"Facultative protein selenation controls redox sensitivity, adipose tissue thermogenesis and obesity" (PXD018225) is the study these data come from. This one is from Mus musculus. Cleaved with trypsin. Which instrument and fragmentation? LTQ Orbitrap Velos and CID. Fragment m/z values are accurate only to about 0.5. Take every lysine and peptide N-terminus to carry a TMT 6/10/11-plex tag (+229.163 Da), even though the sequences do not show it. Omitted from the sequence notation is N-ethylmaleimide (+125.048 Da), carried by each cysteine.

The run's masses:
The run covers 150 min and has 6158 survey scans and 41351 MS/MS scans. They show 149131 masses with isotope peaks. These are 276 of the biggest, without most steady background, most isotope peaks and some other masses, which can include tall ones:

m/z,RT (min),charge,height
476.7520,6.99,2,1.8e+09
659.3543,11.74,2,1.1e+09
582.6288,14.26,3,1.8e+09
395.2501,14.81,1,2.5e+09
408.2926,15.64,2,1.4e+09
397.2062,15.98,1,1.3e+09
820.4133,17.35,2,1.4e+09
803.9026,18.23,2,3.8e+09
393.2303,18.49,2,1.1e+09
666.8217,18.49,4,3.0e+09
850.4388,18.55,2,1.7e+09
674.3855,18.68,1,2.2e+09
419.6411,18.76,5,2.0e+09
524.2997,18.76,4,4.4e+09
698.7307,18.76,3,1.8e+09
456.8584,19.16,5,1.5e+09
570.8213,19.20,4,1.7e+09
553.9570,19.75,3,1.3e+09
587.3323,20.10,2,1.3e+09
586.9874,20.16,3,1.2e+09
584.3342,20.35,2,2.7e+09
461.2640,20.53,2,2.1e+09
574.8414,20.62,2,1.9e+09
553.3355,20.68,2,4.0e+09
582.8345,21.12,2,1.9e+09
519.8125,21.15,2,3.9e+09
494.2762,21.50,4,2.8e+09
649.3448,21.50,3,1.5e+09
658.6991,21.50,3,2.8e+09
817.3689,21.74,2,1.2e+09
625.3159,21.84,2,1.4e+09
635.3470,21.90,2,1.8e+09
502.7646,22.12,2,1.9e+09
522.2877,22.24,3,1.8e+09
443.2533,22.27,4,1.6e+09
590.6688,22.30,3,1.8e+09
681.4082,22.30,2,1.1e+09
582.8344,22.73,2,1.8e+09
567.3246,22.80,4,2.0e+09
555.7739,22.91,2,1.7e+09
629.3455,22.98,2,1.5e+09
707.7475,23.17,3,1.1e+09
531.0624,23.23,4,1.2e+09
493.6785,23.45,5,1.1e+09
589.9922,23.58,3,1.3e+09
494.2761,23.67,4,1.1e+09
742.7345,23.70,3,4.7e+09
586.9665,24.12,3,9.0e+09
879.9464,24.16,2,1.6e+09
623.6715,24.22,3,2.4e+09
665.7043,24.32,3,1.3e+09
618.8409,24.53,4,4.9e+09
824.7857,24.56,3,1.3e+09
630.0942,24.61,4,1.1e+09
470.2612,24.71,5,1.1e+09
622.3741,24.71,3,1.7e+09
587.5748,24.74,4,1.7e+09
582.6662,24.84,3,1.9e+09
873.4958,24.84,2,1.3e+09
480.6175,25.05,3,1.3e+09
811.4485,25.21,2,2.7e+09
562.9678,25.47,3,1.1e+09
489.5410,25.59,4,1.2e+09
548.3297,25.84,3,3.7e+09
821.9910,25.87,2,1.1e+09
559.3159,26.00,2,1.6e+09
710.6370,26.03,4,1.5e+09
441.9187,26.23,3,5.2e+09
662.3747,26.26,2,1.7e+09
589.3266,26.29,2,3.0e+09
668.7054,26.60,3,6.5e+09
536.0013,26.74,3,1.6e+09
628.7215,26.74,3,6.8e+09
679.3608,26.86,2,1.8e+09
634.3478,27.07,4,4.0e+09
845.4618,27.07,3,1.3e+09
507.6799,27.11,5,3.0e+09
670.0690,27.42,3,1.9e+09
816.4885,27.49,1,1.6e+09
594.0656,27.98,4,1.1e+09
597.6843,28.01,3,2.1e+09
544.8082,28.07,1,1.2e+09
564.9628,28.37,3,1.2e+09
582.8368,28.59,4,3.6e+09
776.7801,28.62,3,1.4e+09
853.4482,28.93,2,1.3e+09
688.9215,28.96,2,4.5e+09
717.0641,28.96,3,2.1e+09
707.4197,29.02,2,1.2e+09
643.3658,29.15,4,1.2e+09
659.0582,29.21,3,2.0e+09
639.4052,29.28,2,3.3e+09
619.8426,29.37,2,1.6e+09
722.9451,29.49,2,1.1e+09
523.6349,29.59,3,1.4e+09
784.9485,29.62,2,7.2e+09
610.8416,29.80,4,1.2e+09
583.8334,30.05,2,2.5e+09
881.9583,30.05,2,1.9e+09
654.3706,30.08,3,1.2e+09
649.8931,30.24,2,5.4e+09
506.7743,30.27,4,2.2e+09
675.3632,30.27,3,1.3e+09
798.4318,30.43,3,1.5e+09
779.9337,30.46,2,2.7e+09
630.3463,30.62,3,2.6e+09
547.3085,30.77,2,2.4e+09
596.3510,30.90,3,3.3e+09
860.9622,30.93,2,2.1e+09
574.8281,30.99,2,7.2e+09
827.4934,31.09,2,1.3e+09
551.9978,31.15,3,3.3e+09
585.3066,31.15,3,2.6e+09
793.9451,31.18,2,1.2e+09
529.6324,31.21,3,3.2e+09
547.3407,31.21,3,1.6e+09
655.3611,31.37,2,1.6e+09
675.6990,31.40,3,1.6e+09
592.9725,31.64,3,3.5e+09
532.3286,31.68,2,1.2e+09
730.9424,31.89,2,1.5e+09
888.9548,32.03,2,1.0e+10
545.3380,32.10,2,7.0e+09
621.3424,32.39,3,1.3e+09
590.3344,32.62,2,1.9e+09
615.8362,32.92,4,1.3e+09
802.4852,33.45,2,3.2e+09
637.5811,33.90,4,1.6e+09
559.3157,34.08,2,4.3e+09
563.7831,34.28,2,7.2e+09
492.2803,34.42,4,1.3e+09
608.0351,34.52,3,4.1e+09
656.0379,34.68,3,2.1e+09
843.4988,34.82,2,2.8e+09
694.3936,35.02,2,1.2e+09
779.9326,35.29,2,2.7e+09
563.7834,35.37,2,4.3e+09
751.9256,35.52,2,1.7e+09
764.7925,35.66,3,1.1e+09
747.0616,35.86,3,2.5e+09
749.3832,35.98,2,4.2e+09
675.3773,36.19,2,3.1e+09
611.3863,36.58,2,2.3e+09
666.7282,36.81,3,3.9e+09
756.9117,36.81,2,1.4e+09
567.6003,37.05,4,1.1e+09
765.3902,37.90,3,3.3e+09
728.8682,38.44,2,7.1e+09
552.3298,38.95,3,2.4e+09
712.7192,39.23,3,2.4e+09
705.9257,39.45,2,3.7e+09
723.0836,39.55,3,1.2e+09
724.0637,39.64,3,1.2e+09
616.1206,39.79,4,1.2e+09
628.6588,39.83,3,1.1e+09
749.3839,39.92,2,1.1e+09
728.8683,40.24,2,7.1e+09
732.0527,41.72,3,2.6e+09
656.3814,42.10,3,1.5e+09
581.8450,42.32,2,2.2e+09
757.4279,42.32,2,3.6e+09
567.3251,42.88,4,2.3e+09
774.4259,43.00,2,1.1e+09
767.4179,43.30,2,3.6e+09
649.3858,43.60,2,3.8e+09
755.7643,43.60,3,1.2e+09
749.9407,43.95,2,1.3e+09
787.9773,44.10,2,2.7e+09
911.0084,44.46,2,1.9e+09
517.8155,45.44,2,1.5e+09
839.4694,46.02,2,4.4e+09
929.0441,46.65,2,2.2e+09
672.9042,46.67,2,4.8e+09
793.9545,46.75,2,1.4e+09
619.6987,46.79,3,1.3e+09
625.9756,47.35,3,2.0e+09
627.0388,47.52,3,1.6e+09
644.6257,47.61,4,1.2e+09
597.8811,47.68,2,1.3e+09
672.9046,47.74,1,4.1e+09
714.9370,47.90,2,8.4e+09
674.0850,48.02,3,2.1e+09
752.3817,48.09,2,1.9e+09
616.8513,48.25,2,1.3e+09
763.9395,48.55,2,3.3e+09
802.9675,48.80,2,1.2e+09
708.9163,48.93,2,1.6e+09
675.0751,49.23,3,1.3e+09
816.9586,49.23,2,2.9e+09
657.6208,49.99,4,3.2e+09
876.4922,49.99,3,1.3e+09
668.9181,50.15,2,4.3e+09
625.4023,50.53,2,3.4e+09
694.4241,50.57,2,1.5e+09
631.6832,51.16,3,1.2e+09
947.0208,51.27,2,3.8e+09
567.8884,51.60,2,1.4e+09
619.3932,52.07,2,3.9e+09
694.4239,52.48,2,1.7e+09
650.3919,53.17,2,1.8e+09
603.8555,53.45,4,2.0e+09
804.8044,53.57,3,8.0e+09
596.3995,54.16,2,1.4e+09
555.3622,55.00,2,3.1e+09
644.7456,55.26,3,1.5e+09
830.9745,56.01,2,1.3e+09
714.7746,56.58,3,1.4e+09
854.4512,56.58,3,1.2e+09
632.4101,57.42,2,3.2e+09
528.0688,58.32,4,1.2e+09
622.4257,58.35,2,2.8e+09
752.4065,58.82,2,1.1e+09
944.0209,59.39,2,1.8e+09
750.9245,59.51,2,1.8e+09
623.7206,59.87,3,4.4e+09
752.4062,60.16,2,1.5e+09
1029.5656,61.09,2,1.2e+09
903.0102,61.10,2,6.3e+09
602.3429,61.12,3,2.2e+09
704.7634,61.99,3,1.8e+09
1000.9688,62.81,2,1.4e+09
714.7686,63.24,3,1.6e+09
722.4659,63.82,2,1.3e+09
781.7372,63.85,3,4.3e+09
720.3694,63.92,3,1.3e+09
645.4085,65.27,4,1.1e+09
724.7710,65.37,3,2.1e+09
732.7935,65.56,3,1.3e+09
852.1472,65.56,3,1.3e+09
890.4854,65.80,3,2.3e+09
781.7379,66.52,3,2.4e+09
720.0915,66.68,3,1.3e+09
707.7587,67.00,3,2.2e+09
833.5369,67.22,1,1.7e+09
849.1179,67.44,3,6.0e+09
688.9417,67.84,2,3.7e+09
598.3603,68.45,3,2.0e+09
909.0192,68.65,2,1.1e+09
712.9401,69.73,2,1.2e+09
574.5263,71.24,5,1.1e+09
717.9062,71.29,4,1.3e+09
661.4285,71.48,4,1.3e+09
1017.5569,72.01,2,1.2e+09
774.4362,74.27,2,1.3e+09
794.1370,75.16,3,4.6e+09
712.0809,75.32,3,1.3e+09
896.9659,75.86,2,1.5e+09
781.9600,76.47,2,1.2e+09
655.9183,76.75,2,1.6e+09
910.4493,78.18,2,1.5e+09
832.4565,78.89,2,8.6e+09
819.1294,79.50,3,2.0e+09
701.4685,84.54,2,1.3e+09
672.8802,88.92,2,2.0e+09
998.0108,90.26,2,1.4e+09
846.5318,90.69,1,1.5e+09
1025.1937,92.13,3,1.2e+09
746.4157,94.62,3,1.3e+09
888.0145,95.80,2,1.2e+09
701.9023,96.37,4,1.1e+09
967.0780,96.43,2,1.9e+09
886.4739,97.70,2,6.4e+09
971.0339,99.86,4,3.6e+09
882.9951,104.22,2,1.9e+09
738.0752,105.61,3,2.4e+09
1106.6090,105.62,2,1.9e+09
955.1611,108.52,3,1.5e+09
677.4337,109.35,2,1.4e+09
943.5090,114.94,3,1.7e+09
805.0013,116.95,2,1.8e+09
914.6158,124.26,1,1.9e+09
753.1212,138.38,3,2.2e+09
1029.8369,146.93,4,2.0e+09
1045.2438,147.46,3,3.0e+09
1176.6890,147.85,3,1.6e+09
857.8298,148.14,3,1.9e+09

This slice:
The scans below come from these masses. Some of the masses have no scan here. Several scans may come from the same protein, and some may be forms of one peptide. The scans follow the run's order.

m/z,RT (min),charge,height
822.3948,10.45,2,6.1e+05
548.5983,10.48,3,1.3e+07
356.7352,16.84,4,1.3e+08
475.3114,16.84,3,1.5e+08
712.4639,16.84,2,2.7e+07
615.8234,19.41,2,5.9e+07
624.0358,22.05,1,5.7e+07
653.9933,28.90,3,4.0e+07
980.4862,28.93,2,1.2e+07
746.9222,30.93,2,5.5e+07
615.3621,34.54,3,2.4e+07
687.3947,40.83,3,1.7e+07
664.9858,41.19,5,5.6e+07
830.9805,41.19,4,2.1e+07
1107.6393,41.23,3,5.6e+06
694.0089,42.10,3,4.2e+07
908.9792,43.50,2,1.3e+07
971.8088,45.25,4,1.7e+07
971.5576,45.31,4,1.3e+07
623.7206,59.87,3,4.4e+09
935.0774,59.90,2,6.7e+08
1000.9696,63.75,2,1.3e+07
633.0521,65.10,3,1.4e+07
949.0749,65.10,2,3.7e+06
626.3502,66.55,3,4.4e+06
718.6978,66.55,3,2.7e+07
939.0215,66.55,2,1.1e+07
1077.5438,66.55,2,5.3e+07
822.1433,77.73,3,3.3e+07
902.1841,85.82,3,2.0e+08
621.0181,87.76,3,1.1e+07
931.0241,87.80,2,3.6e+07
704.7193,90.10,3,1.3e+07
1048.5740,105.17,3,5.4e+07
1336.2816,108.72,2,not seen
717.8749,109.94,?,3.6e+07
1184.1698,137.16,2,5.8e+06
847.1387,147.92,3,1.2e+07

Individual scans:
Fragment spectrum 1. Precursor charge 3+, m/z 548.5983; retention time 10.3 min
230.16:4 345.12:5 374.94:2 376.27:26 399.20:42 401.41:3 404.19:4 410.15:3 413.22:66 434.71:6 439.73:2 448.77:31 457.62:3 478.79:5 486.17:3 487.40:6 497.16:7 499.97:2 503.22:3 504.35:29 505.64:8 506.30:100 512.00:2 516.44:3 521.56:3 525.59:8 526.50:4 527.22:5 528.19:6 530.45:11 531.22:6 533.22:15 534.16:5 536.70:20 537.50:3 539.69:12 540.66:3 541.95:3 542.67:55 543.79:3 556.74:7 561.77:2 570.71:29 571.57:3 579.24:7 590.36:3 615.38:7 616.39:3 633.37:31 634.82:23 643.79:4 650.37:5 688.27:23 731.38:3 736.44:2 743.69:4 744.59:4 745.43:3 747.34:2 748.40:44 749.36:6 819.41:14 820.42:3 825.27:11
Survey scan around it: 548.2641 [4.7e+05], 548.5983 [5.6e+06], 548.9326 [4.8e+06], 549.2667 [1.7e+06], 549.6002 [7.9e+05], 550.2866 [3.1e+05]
Likeliest peptide: DCDHADEQK (high, 99%)
What each peak is: [(345.12, "b1"), (376.27, "y1"), (413.22, "b4^2"), (448.77, "b5^2"), (478.79, "y6^2"), (504.35, "y2"), (506.30, "b6^2"), (536.70, "y7^2"), (542.67, "precursor-H2O^3"), (570.71, "b7^2"), (615.38, "y3-H2O"), (633.37, "y3"), (634.82, "b8^2"), (650.37, "y8^2"), (688.27, "b3"), (748.40, "y4"), (749.36, "y4 isotope"), (819.41, "y5"), (820.42, "y5 isotope"), (825.27, "b4")]

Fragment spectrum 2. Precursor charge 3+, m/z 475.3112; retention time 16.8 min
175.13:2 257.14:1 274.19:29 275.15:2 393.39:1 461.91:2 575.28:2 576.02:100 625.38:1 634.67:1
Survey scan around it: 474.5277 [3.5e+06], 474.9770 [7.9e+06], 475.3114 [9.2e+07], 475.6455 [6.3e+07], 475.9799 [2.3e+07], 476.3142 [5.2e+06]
Likeliest peptide: KVVHLDVR (high, 99%)
What each peak is: [(274.19, "y2"), (576.02, "b6^2")]

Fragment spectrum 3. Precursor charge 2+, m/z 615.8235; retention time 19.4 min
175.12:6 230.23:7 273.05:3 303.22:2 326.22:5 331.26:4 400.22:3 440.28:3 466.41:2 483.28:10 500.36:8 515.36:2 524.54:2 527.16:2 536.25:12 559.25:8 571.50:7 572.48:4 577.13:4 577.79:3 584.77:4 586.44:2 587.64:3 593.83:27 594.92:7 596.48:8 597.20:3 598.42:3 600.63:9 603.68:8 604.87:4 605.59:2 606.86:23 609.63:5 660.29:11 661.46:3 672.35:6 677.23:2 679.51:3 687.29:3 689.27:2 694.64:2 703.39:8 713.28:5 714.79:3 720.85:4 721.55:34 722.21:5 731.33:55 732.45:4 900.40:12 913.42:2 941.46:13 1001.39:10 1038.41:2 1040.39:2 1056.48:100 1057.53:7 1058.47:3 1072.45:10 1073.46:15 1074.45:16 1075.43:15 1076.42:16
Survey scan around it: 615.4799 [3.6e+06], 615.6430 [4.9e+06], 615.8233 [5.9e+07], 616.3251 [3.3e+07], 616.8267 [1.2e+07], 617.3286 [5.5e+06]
Likeliest peptide: TCTAPLDR (high, 99%)
What each peak is: [(175.12, "y1"), (273.05, "y2-NH3"), (303.22, "a1"), (331.26, "b1"), (483.28, "y4-NH3"), (500.36, "y4"), (559.25, "b2"), (606.86, "precursor-H2O^2"), (660.29, "b3"), (661.46, "b3 isotope"), (672.35, "y6"), (713.28, "b4-H2O"), (731.33, "b4"), (732.45, "b4 isotope"), (900.40, "y7"), (941.46, "b6"), (1038.41, "b7-H2O"), (1056.48, "b7"), (1057.53, "b7 isotope")]

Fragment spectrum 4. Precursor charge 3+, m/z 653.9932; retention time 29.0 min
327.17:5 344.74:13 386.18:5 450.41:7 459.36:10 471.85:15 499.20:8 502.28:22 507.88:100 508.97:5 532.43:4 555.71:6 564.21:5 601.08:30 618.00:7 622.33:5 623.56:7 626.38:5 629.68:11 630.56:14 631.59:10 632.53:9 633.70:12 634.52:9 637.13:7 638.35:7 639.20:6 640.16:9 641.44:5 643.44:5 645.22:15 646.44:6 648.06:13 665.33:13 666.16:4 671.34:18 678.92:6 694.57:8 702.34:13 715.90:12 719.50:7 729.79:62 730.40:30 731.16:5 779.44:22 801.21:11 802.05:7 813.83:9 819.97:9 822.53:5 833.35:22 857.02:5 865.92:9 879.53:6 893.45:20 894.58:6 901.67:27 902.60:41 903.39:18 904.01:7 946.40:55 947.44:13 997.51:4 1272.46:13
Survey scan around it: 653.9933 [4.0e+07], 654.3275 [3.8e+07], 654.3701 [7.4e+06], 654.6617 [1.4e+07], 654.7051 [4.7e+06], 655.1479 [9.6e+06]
Likeliest peptide: SQSRPNDIMAEVCR (high, 99%)
What each peak is: [(344.74, "b4^2"), (386.18, "y2-NH3"), (450.41, "b6^2"), (502.28, "y3"), (507.88, "b7^2"), (532.43, "b3"), (564.21, "b8^2"), (629.68, "b9^2"), (648.06, "precursor-H2O^3"), (665.33, "b10^2"), (671.34, "b4-NH3"), (702.34, "y5"), (729.79, "b11^2"), (779.44, "b12^2"), (813.83, "y13-NH3^2 or y13-H2O^2"), (822.53, "y13^2"), (833.35, "y6"), (893.45, "b13^2"), (946.40, "y7"), (947.44, "y7 isotope"), (997.51, "b7-NH3"), (1272.46, "y10")]

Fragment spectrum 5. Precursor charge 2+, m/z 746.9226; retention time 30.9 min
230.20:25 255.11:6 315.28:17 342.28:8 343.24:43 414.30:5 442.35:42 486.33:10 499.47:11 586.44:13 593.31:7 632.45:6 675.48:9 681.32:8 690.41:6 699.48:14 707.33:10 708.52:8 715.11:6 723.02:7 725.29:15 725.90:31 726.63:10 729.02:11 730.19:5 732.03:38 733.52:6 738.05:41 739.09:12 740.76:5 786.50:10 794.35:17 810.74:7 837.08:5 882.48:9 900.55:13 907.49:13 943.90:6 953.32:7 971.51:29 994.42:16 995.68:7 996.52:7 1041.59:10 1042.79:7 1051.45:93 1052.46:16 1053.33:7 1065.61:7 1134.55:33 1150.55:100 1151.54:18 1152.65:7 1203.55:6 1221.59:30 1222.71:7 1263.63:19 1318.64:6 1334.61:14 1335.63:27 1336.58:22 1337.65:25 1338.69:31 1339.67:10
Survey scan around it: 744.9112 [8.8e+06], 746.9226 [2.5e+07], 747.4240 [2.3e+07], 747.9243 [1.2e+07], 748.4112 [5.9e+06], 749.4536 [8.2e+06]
Likeliest peptide: LVGSLSNAYSPR (high, 99%)
What each peak is: [(255.11, "y2-NH3"), (315.28, "a1"), (343.24, "b1"), (414.30, "a2"), (442.35, "b2"), (499.47, "b3"), (586.44, "b4"), (593.31, "y5"), (681.32, "b5-H2O"), (690.41, "y6-NH3"), (699.48, "b5"), (707.33, "y6"), (738.05, "precursor-H2O^2"), (786.50, "b6"), (794.35, "y7"), (882.48, "b7-H2O"), (900.55, "b7"), (907.49, "y8"), (971.51, "b8"), (994.42, "y9"), (1051.45, "y10"), (1052.46, "y10 isotope"), (1134.55, "b9"), (1150.55, "y11"), (1151.54, "y11 isotope"), (1203.55, "b10-H2O"), (1221.59, "b10"), (1222.71, "b10 isotope"), (1318.64, "b11")]

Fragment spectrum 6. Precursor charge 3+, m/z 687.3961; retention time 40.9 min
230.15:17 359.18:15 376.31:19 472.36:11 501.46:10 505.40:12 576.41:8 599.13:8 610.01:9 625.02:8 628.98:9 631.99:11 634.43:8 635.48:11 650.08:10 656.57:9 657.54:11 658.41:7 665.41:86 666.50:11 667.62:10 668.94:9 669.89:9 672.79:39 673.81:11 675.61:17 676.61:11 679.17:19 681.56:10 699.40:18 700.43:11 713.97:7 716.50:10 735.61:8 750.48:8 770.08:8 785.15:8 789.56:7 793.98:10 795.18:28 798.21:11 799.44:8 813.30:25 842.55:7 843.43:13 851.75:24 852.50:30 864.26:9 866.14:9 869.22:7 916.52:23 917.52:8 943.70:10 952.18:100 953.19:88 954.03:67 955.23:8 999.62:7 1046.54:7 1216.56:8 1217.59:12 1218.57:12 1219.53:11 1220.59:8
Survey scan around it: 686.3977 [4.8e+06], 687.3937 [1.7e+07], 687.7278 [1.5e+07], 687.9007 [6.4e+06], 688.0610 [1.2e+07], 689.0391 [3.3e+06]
Likeliest peptide: EIYQTYGFLPSRK (fairly high, 90%)
What each peak is: [(359.18, "b1"), (376.31, "y1"), (472.36, "b2"), (505.40, "b6-H2O^2"), (599.13, "y8^2"), (635.48, "b3"), (672.79, "b9^2"), (681.56, "precursor-H2O^3"), (699.40, "y4-NH3"), (700.43, "y4-NH3 isotope"), (716.50, "y4"), (795.18, "y11^2"), (842.55, "y12-H2O^2"), (851.75, "y12^2")]

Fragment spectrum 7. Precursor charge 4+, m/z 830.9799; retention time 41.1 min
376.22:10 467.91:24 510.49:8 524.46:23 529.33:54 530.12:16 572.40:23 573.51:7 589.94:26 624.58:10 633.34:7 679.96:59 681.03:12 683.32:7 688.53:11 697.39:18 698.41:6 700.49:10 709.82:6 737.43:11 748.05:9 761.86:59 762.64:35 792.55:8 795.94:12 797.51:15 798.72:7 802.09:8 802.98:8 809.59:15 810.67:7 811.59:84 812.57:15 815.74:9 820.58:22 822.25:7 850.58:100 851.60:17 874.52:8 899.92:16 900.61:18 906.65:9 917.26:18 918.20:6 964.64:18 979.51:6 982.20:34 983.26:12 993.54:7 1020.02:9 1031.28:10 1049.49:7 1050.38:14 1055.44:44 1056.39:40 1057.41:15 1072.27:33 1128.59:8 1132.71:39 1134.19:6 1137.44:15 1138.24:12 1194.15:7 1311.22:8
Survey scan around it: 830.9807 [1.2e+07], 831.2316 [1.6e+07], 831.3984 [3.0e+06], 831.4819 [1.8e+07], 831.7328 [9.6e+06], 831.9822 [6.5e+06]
Likeliest peptide: IKPHLMSQEVPEDWDKQPVK (high, 99%)
What each peak is: [(376.22, "y1"), (467.91, "b4^2"), (524.46, "b5^2"), (529.33, "y5^2"), (572.40, "y3"), (573.51, "y3 isotope"), (589.94, "b6^2"), (633.34, "b7^2"), (679.96, "y7^2"), (697.39, "b8^2"), (700.49, "y4 or b2"), (737.43, "y8^2"), (761.86, "b9^2"), (797.51, "b3"), (802.09, "y9^2"), (811.59, "b10^2"), (850.58, "y10^2"), (899.92, "y11^2"), (906.65, "a4"), (964.64, "y12^2"), (982.20, "b13^2"), (1072.27, "y14^2"), (1128.59, "y15-H2O^2"), (1132.71, "b15^2"), (1137.44, "y15^2"), (1194.15, "y16^2")]

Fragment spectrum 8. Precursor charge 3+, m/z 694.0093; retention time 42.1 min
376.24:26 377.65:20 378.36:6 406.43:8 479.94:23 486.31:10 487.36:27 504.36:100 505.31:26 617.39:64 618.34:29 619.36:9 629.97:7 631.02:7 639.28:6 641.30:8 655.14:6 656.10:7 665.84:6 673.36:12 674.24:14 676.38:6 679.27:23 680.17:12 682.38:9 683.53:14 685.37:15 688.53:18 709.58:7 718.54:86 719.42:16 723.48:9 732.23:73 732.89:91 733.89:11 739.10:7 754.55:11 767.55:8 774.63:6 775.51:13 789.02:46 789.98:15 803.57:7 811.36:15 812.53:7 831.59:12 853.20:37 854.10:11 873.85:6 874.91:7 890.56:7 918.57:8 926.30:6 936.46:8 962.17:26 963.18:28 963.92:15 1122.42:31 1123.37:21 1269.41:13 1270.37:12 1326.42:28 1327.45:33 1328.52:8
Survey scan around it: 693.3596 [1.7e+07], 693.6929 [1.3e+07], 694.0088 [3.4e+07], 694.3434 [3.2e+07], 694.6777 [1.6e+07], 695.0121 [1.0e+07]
Likeliest peptide: CYSCGEFGHIQK (high, 99%)
What each peak is: [(376.24, "y1"), (406.43, "y5^2"), (479.94, "y6^2"), (486.31, "y2-H2O"), (487.36, "y10^3 or y2-NH3"), (504.36, "y2"), (505.31, "y2 isotope"), (617.39, "y3"), (618.34, "y3 isotope"), (723.48, "b9-H2O^2"), (732.23, "b9^2"), (754.55, "y4"), (789.02, "b10^2"), (811.36, "y5"), (812.53, "y5 isotope"), (853.20, "b11^2"), (936.46, "b4"), (1122.42, "b6"), (1123.37, "b6 isotope"), (1269.41, "b7"), (1270.37, "b7 isotope"), (1326.42, "b8")]

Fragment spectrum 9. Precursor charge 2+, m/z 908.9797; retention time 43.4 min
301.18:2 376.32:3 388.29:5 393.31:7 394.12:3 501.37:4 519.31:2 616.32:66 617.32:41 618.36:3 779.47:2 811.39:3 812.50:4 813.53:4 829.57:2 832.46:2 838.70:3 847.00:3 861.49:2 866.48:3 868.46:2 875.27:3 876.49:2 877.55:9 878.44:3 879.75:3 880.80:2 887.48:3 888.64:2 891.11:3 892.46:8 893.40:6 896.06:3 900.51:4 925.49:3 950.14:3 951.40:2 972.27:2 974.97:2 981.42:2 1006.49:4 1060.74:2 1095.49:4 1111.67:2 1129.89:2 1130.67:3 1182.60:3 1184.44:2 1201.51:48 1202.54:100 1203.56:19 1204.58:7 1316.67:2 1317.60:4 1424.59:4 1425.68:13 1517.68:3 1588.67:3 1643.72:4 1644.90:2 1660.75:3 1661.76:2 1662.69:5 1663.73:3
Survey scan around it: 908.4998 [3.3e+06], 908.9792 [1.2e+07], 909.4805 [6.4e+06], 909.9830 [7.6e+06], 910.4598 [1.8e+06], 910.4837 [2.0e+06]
Likeliest peptide: ASLDPVLGQAQDSMR (high, 99%)
What each peak is: [(301.18, "b1"), (388.29, "b2"), (393.31, "y3"), (501.37, "b3"), (616.32, "b4"), (812.50, "b6"), (892.46, "y8"), (925.49, "b7"), (1201.51, "y11"), (1316.67, "y12")]

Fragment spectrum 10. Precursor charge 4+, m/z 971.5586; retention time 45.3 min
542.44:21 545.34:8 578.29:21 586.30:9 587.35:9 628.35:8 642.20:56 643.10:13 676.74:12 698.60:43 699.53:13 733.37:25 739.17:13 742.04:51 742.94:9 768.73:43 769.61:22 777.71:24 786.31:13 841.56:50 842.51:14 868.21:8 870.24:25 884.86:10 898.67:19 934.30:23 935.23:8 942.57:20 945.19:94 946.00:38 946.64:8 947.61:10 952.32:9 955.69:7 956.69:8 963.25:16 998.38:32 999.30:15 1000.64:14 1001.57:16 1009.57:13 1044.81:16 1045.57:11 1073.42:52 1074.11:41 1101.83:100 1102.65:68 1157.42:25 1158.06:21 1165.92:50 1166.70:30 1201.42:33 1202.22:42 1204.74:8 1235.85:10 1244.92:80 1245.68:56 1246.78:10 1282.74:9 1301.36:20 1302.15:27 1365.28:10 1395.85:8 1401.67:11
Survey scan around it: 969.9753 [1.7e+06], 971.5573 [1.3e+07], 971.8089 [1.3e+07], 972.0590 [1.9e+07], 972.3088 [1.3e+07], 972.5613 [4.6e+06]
Likeliest peptide: KILAAQAQLSAQGGAQPSVEAPAPPRPTATQLTR (fairly high, 90%)
What each peak is: [(542.44, "b6^2"), (587.35, "b1"), (642.20, "b8^2"), (698.60, "b9^2"), (739.17, "y14^2"), (742.04, "b10^2"), (777.71, "b11^2 or y23^3"), (841.56, "b12^2"), (868.21, "y26^3"), (870.24, "b13^2"), (898.67, "b14^2"), (934.30, "b15^2 or y28^3"), (945.19, "y18^2"), (955.69, "b5"), (998.38, "b16^2"), (1044.81, "y20^2"), (1073.42, "y21^2"), (1101.83, "y22^2"), (1165.92, "y23^2 or b31^3"), (1201.42, "y24^2"), (1244.92, "y25^2"), (1282.74, "b8"), (1301.36, "y26^2"), (1365.28, "y27^2"), (1395.85, "b9")]

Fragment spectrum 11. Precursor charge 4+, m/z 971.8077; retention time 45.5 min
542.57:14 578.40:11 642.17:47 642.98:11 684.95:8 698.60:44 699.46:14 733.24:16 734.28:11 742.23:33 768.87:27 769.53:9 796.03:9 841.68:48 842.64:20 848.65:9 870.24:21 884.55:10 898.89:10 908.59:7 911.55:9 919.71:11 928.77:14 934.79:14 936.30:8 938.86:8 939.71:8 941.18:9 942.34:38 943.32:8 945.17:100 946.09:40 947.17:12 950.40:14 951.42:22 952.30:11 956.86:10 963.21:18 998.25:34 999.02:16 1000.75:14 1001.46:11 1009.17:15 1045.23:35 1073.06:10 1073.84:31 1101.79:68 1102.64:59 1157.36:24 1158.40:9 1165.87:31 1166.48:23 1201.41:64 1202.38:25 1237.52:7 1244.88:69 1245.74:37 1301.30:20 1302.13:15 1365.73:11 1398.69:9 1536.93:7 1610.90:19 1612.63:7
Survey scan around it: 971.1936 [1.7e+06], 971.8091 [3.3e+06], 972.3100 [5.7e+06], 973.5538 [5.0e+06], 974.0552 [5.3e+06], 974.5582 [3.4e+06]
Likeliest peptide: KILAAQAQLSAQGGAQPSVEAPAPPRPTATQLTR isolated at M+1 (fairly high, 85%); anything else (very low, 15%)
What each peak is: [(542.57, "b6^2"), (642.17, "b8^2"), (698.60, "b9^2"), (742.23, "b10^2"), (841.68, "b12^2"), (870.24, "b13^2"), (884.55, "b4"), (898.89, "b14^2"), (938.86, "b5-NH3"), (945.17, "y18^2"), (998.25, "b16^2"), (1000.75, "y30^3 or y19-NH3^2"), (1009.17, "y19^2"), (1073.06, "y21^2"), (1101.79, "y22^2"), (1165.87, "y23^2 or b31^3"), (1201.41, "y24^2"), (1237.52, "y11"), (1244.88, "y25^2"), (1301.30, "y26^2"), (1536.93, "b11-NH3")]

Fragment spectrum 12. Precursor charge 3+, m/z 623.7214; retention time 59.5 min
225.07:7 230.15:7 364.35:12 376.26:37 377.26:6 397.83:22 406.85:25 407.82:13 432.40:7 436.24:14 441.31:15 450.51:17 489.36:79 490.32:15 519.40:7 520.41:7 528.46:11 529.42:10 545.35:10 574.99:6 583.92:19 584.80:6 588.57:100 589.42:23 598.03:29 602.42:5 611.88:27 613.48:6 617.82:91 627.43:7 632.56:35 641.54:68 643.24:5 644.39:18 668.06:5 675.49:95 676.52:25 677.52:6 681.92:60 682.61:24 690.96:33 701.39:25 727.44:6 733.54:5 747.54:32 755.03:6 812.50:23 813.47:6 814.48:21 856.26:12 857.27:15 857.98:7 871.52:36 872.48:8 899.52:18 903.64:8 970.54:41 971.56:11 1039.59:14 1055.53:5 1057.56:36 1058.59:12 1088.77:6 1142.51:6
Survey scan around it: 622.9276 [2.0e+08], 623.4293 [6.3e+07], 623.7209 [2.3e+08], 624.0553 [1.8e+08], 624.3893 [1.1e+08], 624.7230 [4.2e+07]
Likeliest peptide: MALVGLGVSHSVLK (high, 99%)
What each peak is: [(376.26, "y1"), (377.26, "y1 isotope"), (406.85, "y5^2"), (436.24, "b7^2"), (450.51, "y6^2"), (489.36, "y2"), (490.32, "y2 isotope"), (519.40, "y8-H2O^2"), (520.41, "b9-H2O^2"), (528.46, "y8^2"), (545.35, "b3"), (588.57, "y3"), (589.42, "y3 isotope"), (598.03, "b10^2"), (613.48, "y10^2"), (617.82, "precursor-H2O^3"), (632.56, "b11-H2O^2"), (641.54, "b11^2"), (644.39, "b4"), (675.49, "y4"), (676.52, "y4 isotope"), (681.92, "b12-H2O^2"), (690.96, "b12^2"), (701.39, "b5"), (747.54, "b13^2"), (755.03, "y13^2"), (812.50, "y5"), (813.47, "y5 isotope"), (814.48, "b6"), (871.52, "b7"), (872.48, "b7 isotope"), (899.52, "y6"), (970.54, "b8"), (971.56, "b8 isotope"), (1039.59, "b9-H2O"), (1055.53, "y8"), (1057.56, "b9"), (1058.59, "b9 isotope")]

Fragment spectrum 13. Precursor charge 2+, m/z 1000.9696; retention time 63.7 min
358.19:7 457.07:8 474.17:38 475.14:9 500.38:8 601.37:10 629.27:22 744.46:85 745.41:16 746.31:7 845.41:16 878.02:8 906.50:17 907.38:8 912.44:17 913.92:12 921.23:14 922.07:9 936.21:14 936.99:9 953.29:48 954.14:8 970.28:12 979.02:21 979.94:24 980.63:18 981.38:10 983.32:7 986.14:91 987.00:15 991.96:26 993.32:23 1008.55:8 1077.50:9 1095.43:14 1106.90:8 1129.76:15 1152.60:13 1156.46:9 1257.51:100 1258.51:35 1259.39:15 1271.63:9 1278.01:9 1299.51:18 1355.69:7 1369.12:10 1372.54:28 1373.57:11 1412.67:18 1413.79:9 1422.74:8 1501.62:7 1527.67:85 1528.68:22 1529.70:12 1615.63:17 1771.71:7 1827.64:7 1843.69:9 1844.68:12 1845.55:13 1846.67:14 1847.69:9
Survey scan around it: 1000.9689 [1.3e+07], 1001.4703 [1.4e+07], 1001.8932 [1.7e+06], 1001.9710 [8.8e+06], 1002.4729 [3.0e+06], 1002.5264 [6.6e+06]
Likeliest peptide: GVNEDTYSGFLDCAR (high, 99%)
What each peak is: [(358.19, "a2"), (457.07, "y3-NH3"), (474.17, "y3"), (475.14, "y3 isotope"), (500.38, "b3"), (601.37, "a4"), (629.27, "b4"), (744.46, "b5"), (745.41, "b5 isotope"), (845.41, "b6"), (906.50, "y7"), (907.38, "y7 isotope"), (991.96, "precursor-H2O^2"), (993.32, "y8"), (1008.55, "b7"), (1077.50, "b8-H2O"), (1095.43, "b8"), (1152.60, "b9"), (1156.46, "y9"), (1257.51, "y10"), (1258.51, "y10 isotope"), (1299.51, "b10"), (1355.69, "y11-NH3"), (1372.54, "y11"), (1373.57, "y11 isotope"), (1412.67, "b11"), (1413.79, "b11 isotope"), (1501.62, "y12"), (1527.67, "b12"), (1528.68, "b12 isotope"), (1615.63, "y13")]

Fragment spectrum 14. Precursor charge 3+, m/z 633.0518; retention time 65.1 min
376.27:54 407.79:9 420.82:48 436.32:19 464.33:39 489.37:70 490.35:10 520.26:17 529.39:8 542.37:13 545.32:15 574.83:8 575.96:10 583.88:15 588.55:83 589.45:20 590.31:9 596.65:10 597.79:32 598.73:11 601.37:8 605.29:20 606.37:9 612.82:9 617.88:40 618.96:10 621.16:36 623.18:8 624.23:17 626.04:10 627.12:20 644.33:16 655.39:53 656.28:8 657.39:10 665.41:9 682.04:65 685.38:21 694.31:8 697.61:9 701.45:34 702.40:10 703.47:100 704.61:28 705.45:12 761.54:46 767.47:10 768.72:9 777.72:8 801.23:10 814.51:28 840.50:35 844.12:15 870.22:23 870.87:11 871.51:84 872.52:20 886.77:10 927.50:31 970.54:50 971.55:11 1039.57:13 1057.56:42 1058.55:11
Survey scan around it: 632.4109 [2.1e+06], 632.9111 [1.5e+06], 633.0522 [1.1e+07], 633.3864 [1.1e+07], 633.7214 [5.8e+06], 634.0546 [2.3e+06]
Compared with scan 12, the neutral mass is about 27.99 Da heavier. The peaks in common include that scan's b7, b7^2, b8, b9, b10^2, y1, y2 and y3. Moved by the same mass, divided by the ion's charge: that scan's b11^2 to 655.39, b13^2 to 761.54, y4 to 703.47, y5 to 840.50, y5^2 to 420.82.
Likeliest peptide: MALVGLGVSHS[+27.9949]VLK (fairly high, 90%)
What each peak is: [(376.27, "y1"), (420.82, "y5^2"), (436.32, "b7^2"), (464.33, "y6^2"), (489.37, "y2"), (490.35, "y2 isotope"), (529.39, "b9^2"), (542.37, "y8^2"), (545.32, "b3"), (588.55, "y3"), (589.45, "y3 isotope"), (597.79, "b10^2"), (644.33, "b4"), (655.39, "b11^2"), (701.45, "b5"), (702.40, "b5 isotope"), (703.47, "y4"), (704.61, "y4 isotope"), (761.54, "b13^2"), (814.51, "b6"), (840.50, "y5"), (871.51, "b7"), (872.52, "b7 isotope"), (927.50, "y6"), (970.54, "b8"), (971.55, "b8 isotope"), (1039.57, "b9-H2O"), (1057.56, "b9"), (1058.55, "b9 isotope")]

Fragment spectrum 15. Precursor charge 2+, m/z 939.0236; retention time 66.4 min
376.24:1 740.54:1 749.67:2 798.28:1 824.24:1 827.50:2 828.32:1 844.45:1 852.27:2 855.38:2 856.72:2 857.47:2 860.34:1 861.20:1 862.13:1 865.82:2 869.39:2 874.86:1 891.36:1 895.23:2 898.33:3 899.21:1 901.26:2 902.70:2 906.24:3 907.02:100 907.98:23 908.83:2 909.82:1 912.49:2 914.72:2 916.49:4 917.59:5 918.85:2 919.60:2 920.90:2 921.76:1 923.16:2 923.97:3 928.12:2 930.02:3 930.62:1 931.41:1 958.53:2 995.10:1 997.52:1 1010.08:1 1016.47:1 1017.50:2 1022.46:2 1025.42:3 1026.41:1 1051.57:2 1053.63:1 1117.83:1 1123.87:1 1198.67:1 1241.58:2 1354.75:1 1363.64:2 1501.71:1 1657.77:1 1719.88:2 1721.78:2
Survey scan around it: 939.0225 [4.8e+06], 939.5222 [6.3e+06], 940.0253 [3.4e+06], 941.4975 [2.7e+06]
Likeliest peptide: QGVCIGLSEIM[+15.9949]K (fairly high, 90%)
What each peak is: [(852.27, "y5"), (930.02, "precursor-H2O^2"), (1022.46, "y7"), (1025.42, "b7"), (1026.41, "b7 isotope"), (1241.58, "b9")]

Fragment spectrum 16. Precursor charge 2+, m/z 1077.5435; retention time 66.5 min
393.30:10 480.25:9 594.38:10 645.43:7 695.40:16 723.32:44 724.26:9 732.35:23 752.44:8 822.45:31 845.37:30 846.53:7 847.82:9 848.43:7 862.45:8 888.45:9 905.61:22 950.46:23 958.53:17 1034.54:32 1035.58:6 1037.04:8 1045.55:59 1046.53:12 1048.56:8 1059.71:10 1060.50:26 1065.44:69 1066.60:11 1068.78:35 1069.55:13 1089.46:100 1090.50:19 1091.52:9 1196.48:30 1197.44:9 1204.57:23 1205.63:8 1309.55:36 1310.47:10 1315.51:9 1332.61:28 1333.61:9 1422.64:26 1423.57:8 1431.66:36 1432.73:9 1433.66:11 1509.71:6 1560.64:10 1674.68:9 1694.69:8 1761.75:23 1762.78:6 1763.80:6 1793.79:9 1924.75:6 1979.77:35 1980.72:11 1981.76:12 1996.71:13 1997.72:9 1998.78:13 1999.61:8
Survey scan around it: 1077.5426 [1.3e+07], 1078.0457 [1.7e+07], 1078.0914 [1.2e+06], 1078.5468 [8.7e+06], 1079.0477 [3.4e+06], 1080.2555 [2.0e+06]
Likeliest peptide: YSNEVQDMILSNAVADR (high, 99%)
What each peak is: [(393.30, "b1"), (480.25, "b2"), (594.38, "b3"), (645.43, "y6"), (723.32, "b4"), (724.26, "b4 isotope"), (732.35, "y7"), (822.45, "b5"), (845.37, "y8"), (846.53, "y8 isotope"), (950.46, "b6"), (958.53, "y9"), (1048.56, "b7-NH3"), (1065.44, "b7"), (1066.60, "b7 isotope"), (1068.78, "precursor-H2O^2"), (1089.46, "y10"), (1090.50, "y10 isotope"), (1196.48, "b8"), (1197.44, "b8 isotope"), (1204.57, "y11"), (1205.63, "y11 isotope"), (1309.55, "b9"), (1310.47, "b9 isotope"), (1315.51, "y12-NH3"), (1332.61, "y12"), (1333.61, "y12 isotope"), (1422.64, "b10"), (1423.57, "b10 isotope"), (1431.66, "y13"), (1432.73, "y13 isotope"), (1509.71, "b11"), (1560.64, "y14"), (1674.68, "y15"), (1694.69, "b13"), (1761.75, "y16"), (1762.78, "y16 isotope"), (1793.79, "b14"), (1979.77, "b16"), (1980.72, "b16 isotope")]

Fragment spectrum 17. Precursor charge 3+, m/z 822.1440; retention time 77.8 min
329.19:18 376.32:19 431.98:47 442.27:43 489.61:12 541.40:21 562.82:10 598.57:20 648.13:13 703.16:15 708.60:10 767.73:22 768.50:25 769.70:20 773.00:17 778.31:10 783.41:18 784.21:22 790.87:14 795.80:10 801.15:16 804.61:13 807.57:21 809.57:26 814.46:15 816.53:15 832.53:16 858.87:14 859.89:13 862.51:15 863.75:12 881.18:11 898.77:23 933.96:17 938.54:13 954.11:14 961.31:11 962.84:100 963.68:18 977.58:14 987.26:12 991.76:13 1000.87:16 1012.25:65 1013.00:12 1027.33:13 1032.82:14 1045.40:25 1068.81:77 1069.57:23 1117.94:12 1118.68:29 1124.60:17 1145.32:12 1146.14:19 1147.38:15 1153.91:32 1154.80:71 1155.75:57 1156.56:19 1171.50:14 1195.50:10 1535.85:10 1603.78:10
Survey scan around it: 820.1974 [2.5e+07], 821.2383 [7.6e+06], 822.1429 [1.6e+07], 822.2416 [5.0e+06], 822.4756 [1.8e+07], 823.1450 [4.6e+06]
Likeliest peptide: VLVGANFEE[-18.0106]VAFDEKK (medium, 65%); VLVGANFE[-18.0106]EVAFDEKK (very low, 20%)
Same sequence; the site is what is uncertain.
What each peak is for the leading candidate: [(329.19, "b1"), (376.32, "y1"), (431.98, "y3^2"), (442.27, "b2"), (489.61, "y4^2"), (541.40, "b3"), (562.82, "y5^2"), (598.57, "b4 or y6^2"), (648.13, "y7^2"), (783.41, "b6"), (816.53, "precursor-H2O^3"), (862.51, "y3"), (898.77, "y11^2"), (933.96, "y12^2"), (962.84, "y13^2"), (977.58, "y4"), (1012.25, "y14^2"), (1045.40, "b15^2"), (1068.81, "y15^2"), (1124.60, "y5"), (1195.50, "y6")]

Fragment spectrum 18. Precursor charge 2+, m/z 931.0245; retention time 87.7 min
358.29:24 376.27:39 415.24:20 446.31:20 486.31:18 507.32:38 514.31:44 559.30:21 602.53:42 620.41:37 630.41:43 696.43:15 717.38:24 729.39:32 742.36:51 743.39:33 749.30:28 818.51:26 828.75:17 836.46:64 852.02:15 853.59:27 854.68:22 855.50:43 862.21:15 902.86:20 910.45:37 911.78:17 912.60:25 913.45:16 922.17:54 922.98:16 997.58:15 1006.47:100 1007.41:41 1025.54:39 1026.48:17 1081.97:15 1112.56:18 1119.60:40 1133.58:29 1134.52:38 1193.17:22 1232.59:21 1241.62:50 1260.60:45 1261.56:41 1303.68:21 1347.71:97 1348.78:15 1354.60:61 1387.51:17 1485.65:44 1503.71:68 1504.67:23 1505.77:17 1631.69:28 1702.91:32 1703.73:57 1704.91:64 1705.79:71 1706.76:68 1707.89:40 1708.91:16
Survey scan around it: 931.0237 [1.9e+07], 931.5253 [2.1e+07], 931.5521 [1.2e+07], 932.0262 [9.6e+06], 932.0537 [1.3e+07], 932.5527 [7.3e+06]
Relative to scan 15, this peptide measures about 16.00 Da lighter. The peaks in common include scan 15's b7 and b9. Shifted by that mass: that scan's y5 to 836.46, y7 to 1006.47.
Likeliest peptide: QGVCIGLSEIMK (high, 99%)
What each peak is: [(358.29, "b1 or y1-H2O"), (376.27, "y1"), (415.24, "b2"), (486.31, "a3"), (507.32, "y2"), (514.31, "b3"), (620.41, "y3"), (742.36, "b4"), (749.30, "y4"), (818.51, "y5-H2O"), (836.46, "y5"), (855.50, "b5"), (912.60, "b6"), (913.45, "b6 isotope"), (922.17, "precursor-H2O^2"), (997.58, "a7"), (1006.47, "y7"), (1007.41, "y7 isotope"), (1025.54, "b7"), (1026.48, "b7 isotope"), (1112.56, "b8"), (1119.60, "y8"), (1241.62, "b9"), (1347.71, "y9"), (1348.78, "y9 isotope"), (1354.60, "b10"), (1485.65, "b11"), (1503.71, "y11"), (1504.67, "y11 isotope")]

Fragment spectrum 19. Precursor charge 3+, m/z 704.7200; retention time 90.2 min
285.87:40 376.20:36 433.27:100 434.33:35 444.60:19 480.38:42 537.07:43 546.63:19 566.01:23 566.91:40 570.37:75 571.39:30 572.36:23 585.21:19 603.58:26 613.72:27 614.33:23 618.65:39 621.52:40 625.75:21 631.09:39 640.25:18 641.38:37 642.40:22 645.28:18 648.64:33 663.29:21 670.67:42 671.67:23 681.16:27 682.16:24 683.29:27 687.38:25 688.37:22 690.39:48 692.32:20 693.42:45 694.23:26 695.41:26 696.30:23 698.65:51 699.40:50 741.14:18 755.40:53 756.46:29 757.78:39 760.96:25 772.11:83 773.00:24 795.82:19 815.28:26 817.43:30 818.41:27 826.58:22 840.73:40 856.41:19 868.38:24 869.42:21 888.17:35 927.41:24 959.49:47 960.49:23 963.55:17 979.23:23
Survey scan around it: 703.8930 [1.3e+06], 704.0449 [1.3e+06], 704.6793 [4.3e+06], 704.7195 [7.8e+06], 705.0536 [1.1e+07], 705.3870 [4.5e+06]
Likeliest peptide: CMLDAALATLNAHGK (high, 99%)
What each peak is: [(285.87, "y3^2"), (376.20, "y1"), (433.27, "y2"), (434.33, "y2 isotope"), (537.07, "b7^2"), (570.37, "y3"), (571.39, "y3 isotope"), (641.38, "y4"), (648.64, "y11^2"), (698.65, "precursor-H2O^3"), (755.40, "y5"), (756.46, "y5 isotope"), (772.11, "b12^2"), (817.43, "b4"), (840.73, "b13^2"), (959.49, "b6"), (960.49, "b6 isotope")]

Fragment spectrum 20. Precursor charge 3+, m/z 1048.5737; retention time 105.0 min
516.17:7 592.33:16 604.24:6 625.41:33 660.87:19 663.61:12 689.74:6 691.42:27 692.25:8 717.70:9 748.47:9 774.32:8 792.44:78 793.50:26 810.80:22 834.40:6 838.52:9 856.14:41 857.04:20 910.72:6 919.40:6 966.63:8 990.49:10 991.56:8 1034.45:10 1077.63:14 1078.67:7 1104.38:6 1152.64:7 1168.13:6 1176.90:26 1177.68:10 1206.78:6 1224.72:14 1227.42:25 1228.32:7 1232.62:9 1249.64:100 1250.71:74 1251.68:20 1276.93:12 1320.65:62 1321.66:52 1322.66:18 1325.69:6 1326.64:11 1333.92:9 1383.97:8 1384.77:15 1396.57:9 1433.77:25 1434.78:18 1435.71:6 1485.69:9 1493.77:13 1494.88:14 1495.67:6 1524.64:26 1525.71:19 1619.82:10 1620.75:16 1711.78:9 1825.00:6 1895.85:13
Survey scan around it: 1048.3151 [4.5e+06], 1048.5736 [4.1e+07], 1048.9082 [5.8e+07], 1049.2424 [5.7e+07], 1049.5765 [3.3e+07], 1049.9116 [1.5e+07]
Likeliest peptide: unknown

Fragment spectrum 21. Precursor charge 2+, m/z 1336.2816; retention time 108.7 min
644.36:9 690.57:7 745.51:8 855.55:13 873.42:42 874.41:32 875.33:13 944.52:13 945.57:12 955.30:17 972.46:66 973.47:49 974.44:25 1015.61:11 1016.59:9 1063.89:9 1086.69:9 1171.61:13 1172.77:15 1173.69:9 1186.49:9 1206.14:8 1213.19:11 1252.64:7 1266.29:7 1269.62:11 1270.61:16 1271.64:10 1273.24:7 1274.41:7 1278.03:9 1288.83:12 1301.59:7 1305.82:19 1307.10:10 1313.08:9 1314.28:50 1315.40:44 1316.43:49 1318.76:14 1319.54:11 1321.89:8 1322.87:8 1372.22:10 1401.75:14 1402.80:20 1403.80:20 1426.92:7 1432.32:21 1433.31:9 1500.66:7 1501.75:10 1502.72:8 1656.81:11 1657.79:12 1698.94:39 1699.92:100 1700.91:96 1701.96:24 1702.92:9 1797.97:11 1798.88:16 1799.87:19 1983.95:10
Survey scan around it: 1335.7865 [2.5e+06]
Likeliest peptide: AASQGTQ[+0.9840]VPTVTEGVAAALLLSK (medium, 80%); AASQGTQVPTVTEGVAAALLLSK isolated at M+1 (very low, 5%); anything else (very low, 15%)
Deamidation and a 13C precursor both add about 1 Da.
What each peak is for the leading candidate: [(644.36, "b5"), (855.55, "y6-H2O"), (873.42, "y6"), (944.52, "y7"), (1015.61, "y8"), (1171.61, "b10 or y10"), (1252.64, "b11-H2O"), (1270.61, "b11"), (1271.64, "b11 isotope"), (1401.75, "y12"), (1500.66, "b13"), (1656.81, "b15"), (1657.79, "b15 isotope"), (1698.94, "y15"), (1797.97, "y16"), (1798.88, "b17"), (1799.87, "b17 isotope")]

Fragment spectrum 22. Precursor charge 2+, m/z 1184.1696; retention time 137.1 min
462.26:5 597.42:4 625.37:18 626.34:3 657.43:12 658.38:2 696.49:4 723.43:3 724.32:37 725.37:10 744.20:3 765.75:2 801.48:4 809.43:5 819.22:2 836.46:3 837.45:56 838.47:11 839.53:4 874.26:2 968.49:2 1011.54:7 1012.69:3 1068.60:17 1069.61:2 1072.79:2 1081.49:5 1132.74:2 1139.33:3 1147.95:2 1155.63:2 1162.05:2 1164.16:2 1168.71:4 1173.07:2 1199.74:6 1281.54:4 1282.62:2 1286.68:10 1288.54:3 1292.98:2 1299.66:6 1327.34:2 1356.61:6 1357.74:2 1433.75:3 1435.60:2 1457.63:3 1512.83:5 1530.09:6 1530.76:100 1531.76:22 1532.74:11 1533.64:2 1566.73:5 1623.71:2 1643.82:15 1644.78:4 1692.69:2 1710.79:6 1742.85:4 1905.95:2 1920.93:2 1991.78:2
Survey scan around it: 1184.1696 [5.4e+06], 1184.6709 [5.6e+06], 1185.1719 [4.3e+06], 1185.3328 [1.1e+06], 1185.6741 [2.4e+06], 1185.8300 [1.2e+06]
Likeliest peptide: TMYVIPFSMGPLGSPLAK (high, 99%)
What each peak is: [(462.26, "b2"), (597.42, "a3"), (625.37, "b3"), (626.34, "b3 isotope"), (657.43, "y4"), (658.38, "y4 isotope"), (696.49, "a4"), (724.32, "b4"), (725.37, "b4 isotope"), (801.48, "y6"), (809.43, "a5"), (837.45, "b5"), (838.47, "b5 isotope"), (1011.54, "y8"), (1012.69, "y8 isotope"), (1068.60, "y9"), (1069.61, "y9 isotope"), (1081.49, "b7"), (1168.71, "b8"), (1199.74, "y10"), (1281.54, "b9-H2O"), (1286.68, "y11"), (1299.66, "b9"), (1356.61, "b10"), (1357.74, "b10 isotope"), (1433.75, "y12"), (1435.60, "b11-H2O"), (1512.83, "y13-H2O"), (1530.76, "y13"), (1531.76, "y13 isotope"), (1566.73, "b12"), (1623.71, "b13"), (1643.82, "y14"), (1644.78, "y14 isotope"), (1710.79, "b14"), (1742.85, "y15"), (1905.95, "y16"), (1920.93, "b16")]

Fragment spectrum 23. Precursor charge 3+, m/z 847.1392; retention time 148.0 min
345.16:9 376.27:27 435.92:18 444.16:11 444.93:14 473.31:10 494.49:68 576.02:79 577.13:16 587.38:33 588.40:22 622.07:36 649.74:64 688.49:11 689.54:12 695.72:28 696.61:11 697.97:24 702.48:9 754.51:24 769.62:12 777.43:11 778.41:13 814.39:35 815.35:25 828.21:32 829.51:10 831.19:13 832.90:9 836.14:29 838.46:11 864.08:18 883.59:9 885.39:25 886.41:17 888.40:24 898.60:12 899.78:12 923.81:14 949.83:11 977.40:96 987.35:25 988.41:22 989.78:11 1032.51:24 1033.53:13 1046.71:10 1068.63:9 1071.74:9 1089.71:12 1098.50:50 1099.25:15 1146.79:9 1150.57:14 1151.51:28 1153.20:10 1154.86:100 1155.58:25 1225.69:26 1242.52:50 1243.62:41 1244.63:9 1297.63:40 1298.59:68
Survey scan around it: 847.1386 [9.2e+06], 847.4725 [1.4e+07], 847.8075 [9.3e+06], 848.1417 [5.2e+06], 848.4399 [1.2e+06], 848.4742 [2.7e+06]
Likeliest peptide: DVPFSIVYFPLFANLNQLGR (high, 99%)
What each peak is: [(345.16, "y3 or b1"), (444.16, "b2"), (473.31, "y4"), (587.38, "y5"), (622.07, "y11^2"), (697.97, "b10^2"), (754.51, "b11^2"), (814.39, "y7"), (828.21, "b12^2"), (885.39, "y8"), (886.41, "y8 isotope"), (888.40, "b6"), (977.40, "b15^2"), (1032.51, "y9"), (1033.53, "y9 isotope"), (1098.50, "y19^2 or b17^2"), (1150.57, "b8"), (1154.86, "b18^2"), (1242.52, "y11"), (1243.62, "y11 isotope"), (1297.63, "b9")]

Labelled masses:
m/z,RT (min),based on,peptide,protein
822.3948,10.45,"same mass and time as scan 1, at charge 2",DCDHADEQK,Cnbp
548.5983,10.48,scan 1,DCDHADEQK,Cnbp
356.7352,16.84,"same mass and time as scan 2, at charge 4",KVVHLDVR,Aifm1
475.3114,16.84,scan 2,KVVHLDVR,Aifm1
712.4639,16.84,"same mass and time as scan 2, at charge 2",KVVHLDVR,Aifm1
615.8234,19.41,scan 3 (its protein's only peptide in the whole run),TCTAPLDR,Slc25a25 (rests on one peptide)
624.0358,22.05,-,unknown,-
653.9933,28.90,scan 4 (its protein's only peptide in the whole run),SQSRPNDIMAEVCR,Prkaa1 (rests on one peptide)
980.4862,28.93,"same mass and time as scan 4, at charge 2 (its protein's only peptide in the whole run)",SQSRPNDIMAEVCR,Prkaa1 (rests on one peptide)
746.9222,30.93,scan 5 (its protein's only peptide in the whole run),LVGSLSNAYSPR,Alg14 (rests on one peptide)
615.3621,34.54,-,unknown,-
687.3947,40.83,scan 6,EIYQTYGFLPSRK,Hspa13
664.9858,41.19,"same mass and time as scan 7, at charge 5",IKPHLMSQEVPEDWDKQPVK,P4hb
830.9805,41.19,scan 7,IKPHLMSQEVPEDWDKQPVK,P4hb
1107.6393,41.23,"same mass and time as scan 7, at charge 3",IKPHLMSQEVPEDWDKQPVK,P4hb
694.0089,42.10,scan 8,CYSCGEFGHIQK,Cnbp
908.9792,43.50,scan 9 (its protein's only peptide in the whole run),ASLDPVLGQAQDSMR,Abca7 (rests on one peptide)
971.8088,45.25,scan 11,KILAAQAQLSAQGGAQPSVEAPAPPRPTATQLTR isolated at M+1,Slc25a22
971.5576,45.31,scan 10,KILAAQAQLSAQGGAQPSVEAPAPPRPTATQLTR,Slc25a22
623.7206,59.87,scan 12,MALVGLGVSHSVLK,Uqcrc2
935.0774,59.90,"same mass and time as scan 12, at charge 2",MALVGLGVSHSVLK,Uqcrc2
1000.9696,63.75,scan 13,GVNEDTYSGFLDCAR,Slc25a22
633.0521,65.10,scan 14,MALVGLGVSHS[+27.9949]VLK,Uqcrc2
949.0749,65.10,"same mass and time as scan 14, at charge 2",MALVGLGVSHS[+27.9949]VLK,Uqcrc2
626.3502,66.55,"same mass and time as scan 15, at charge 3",QGVCIGLSEIM[+15.9949]K,Gcn1
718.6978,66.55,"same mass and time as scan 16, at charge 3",YSNEVQDMILSNAVADR,Gcn1
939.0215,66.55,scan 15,QGVCIGLSEIM[+15.9949]K,Gcn1
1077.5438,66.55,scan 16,YSNEVQDMILSNAVADR,Gcn1
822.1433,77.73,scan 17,VLVGANFEE[-18.0106]VAFDEKK (site uncertain),P4hb
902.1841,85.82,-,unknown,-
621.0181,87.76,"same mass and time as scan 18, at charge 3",QGVCIGLSEIMK,Gcn1
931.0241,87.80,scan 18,QGVCIGLSEIMK,Gcn1
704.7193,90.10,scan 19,CMLDAALATLNAHGK,Gcn1
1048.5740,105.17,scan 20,unknown,-
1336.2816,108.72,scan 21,AASQGTQ[+0.9840]VPTVTEGVAAALLLSK (uncertain),Gcn1
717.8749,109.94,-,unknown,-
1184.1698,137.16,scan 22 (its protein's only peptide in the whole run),TMYVIPFSMGPLGSPLAK,Pck1 (rests on one peptide)
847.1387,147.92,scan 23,DVPFSIVYFPLFANLNQLGR,Slc25a22

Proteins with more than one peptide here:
- Scans 1 and 8: 2 peptides of CCHC-type zinc finger nucleic acid binding protein (Cnbp, P53996). These scans cover residues 111-131 of its 178 residues.
- Scans 7 and 17: 2 peptides of Protein disulfide-isomerase (P4hb, P09103). These scans cover residues 353-388 of its 509 residues.
- Scans 10, 11, 13 and 23: 3 peptides of Mitochondrial glutamate carrier 1 (Slc25a22, Q9D6M3). These scans cover residues 142-175, 197-216 and 259-273 of its 323 residues.
- Scans 15, 16, 18, 19 and 21: 4 peptides of Stalled ribosome sensor GCN1 (Gcn1, E9PVA8). These scans cover residues 476-498, 1275-1289, 1981-1992 and 2505-2521 of its 2671 residues.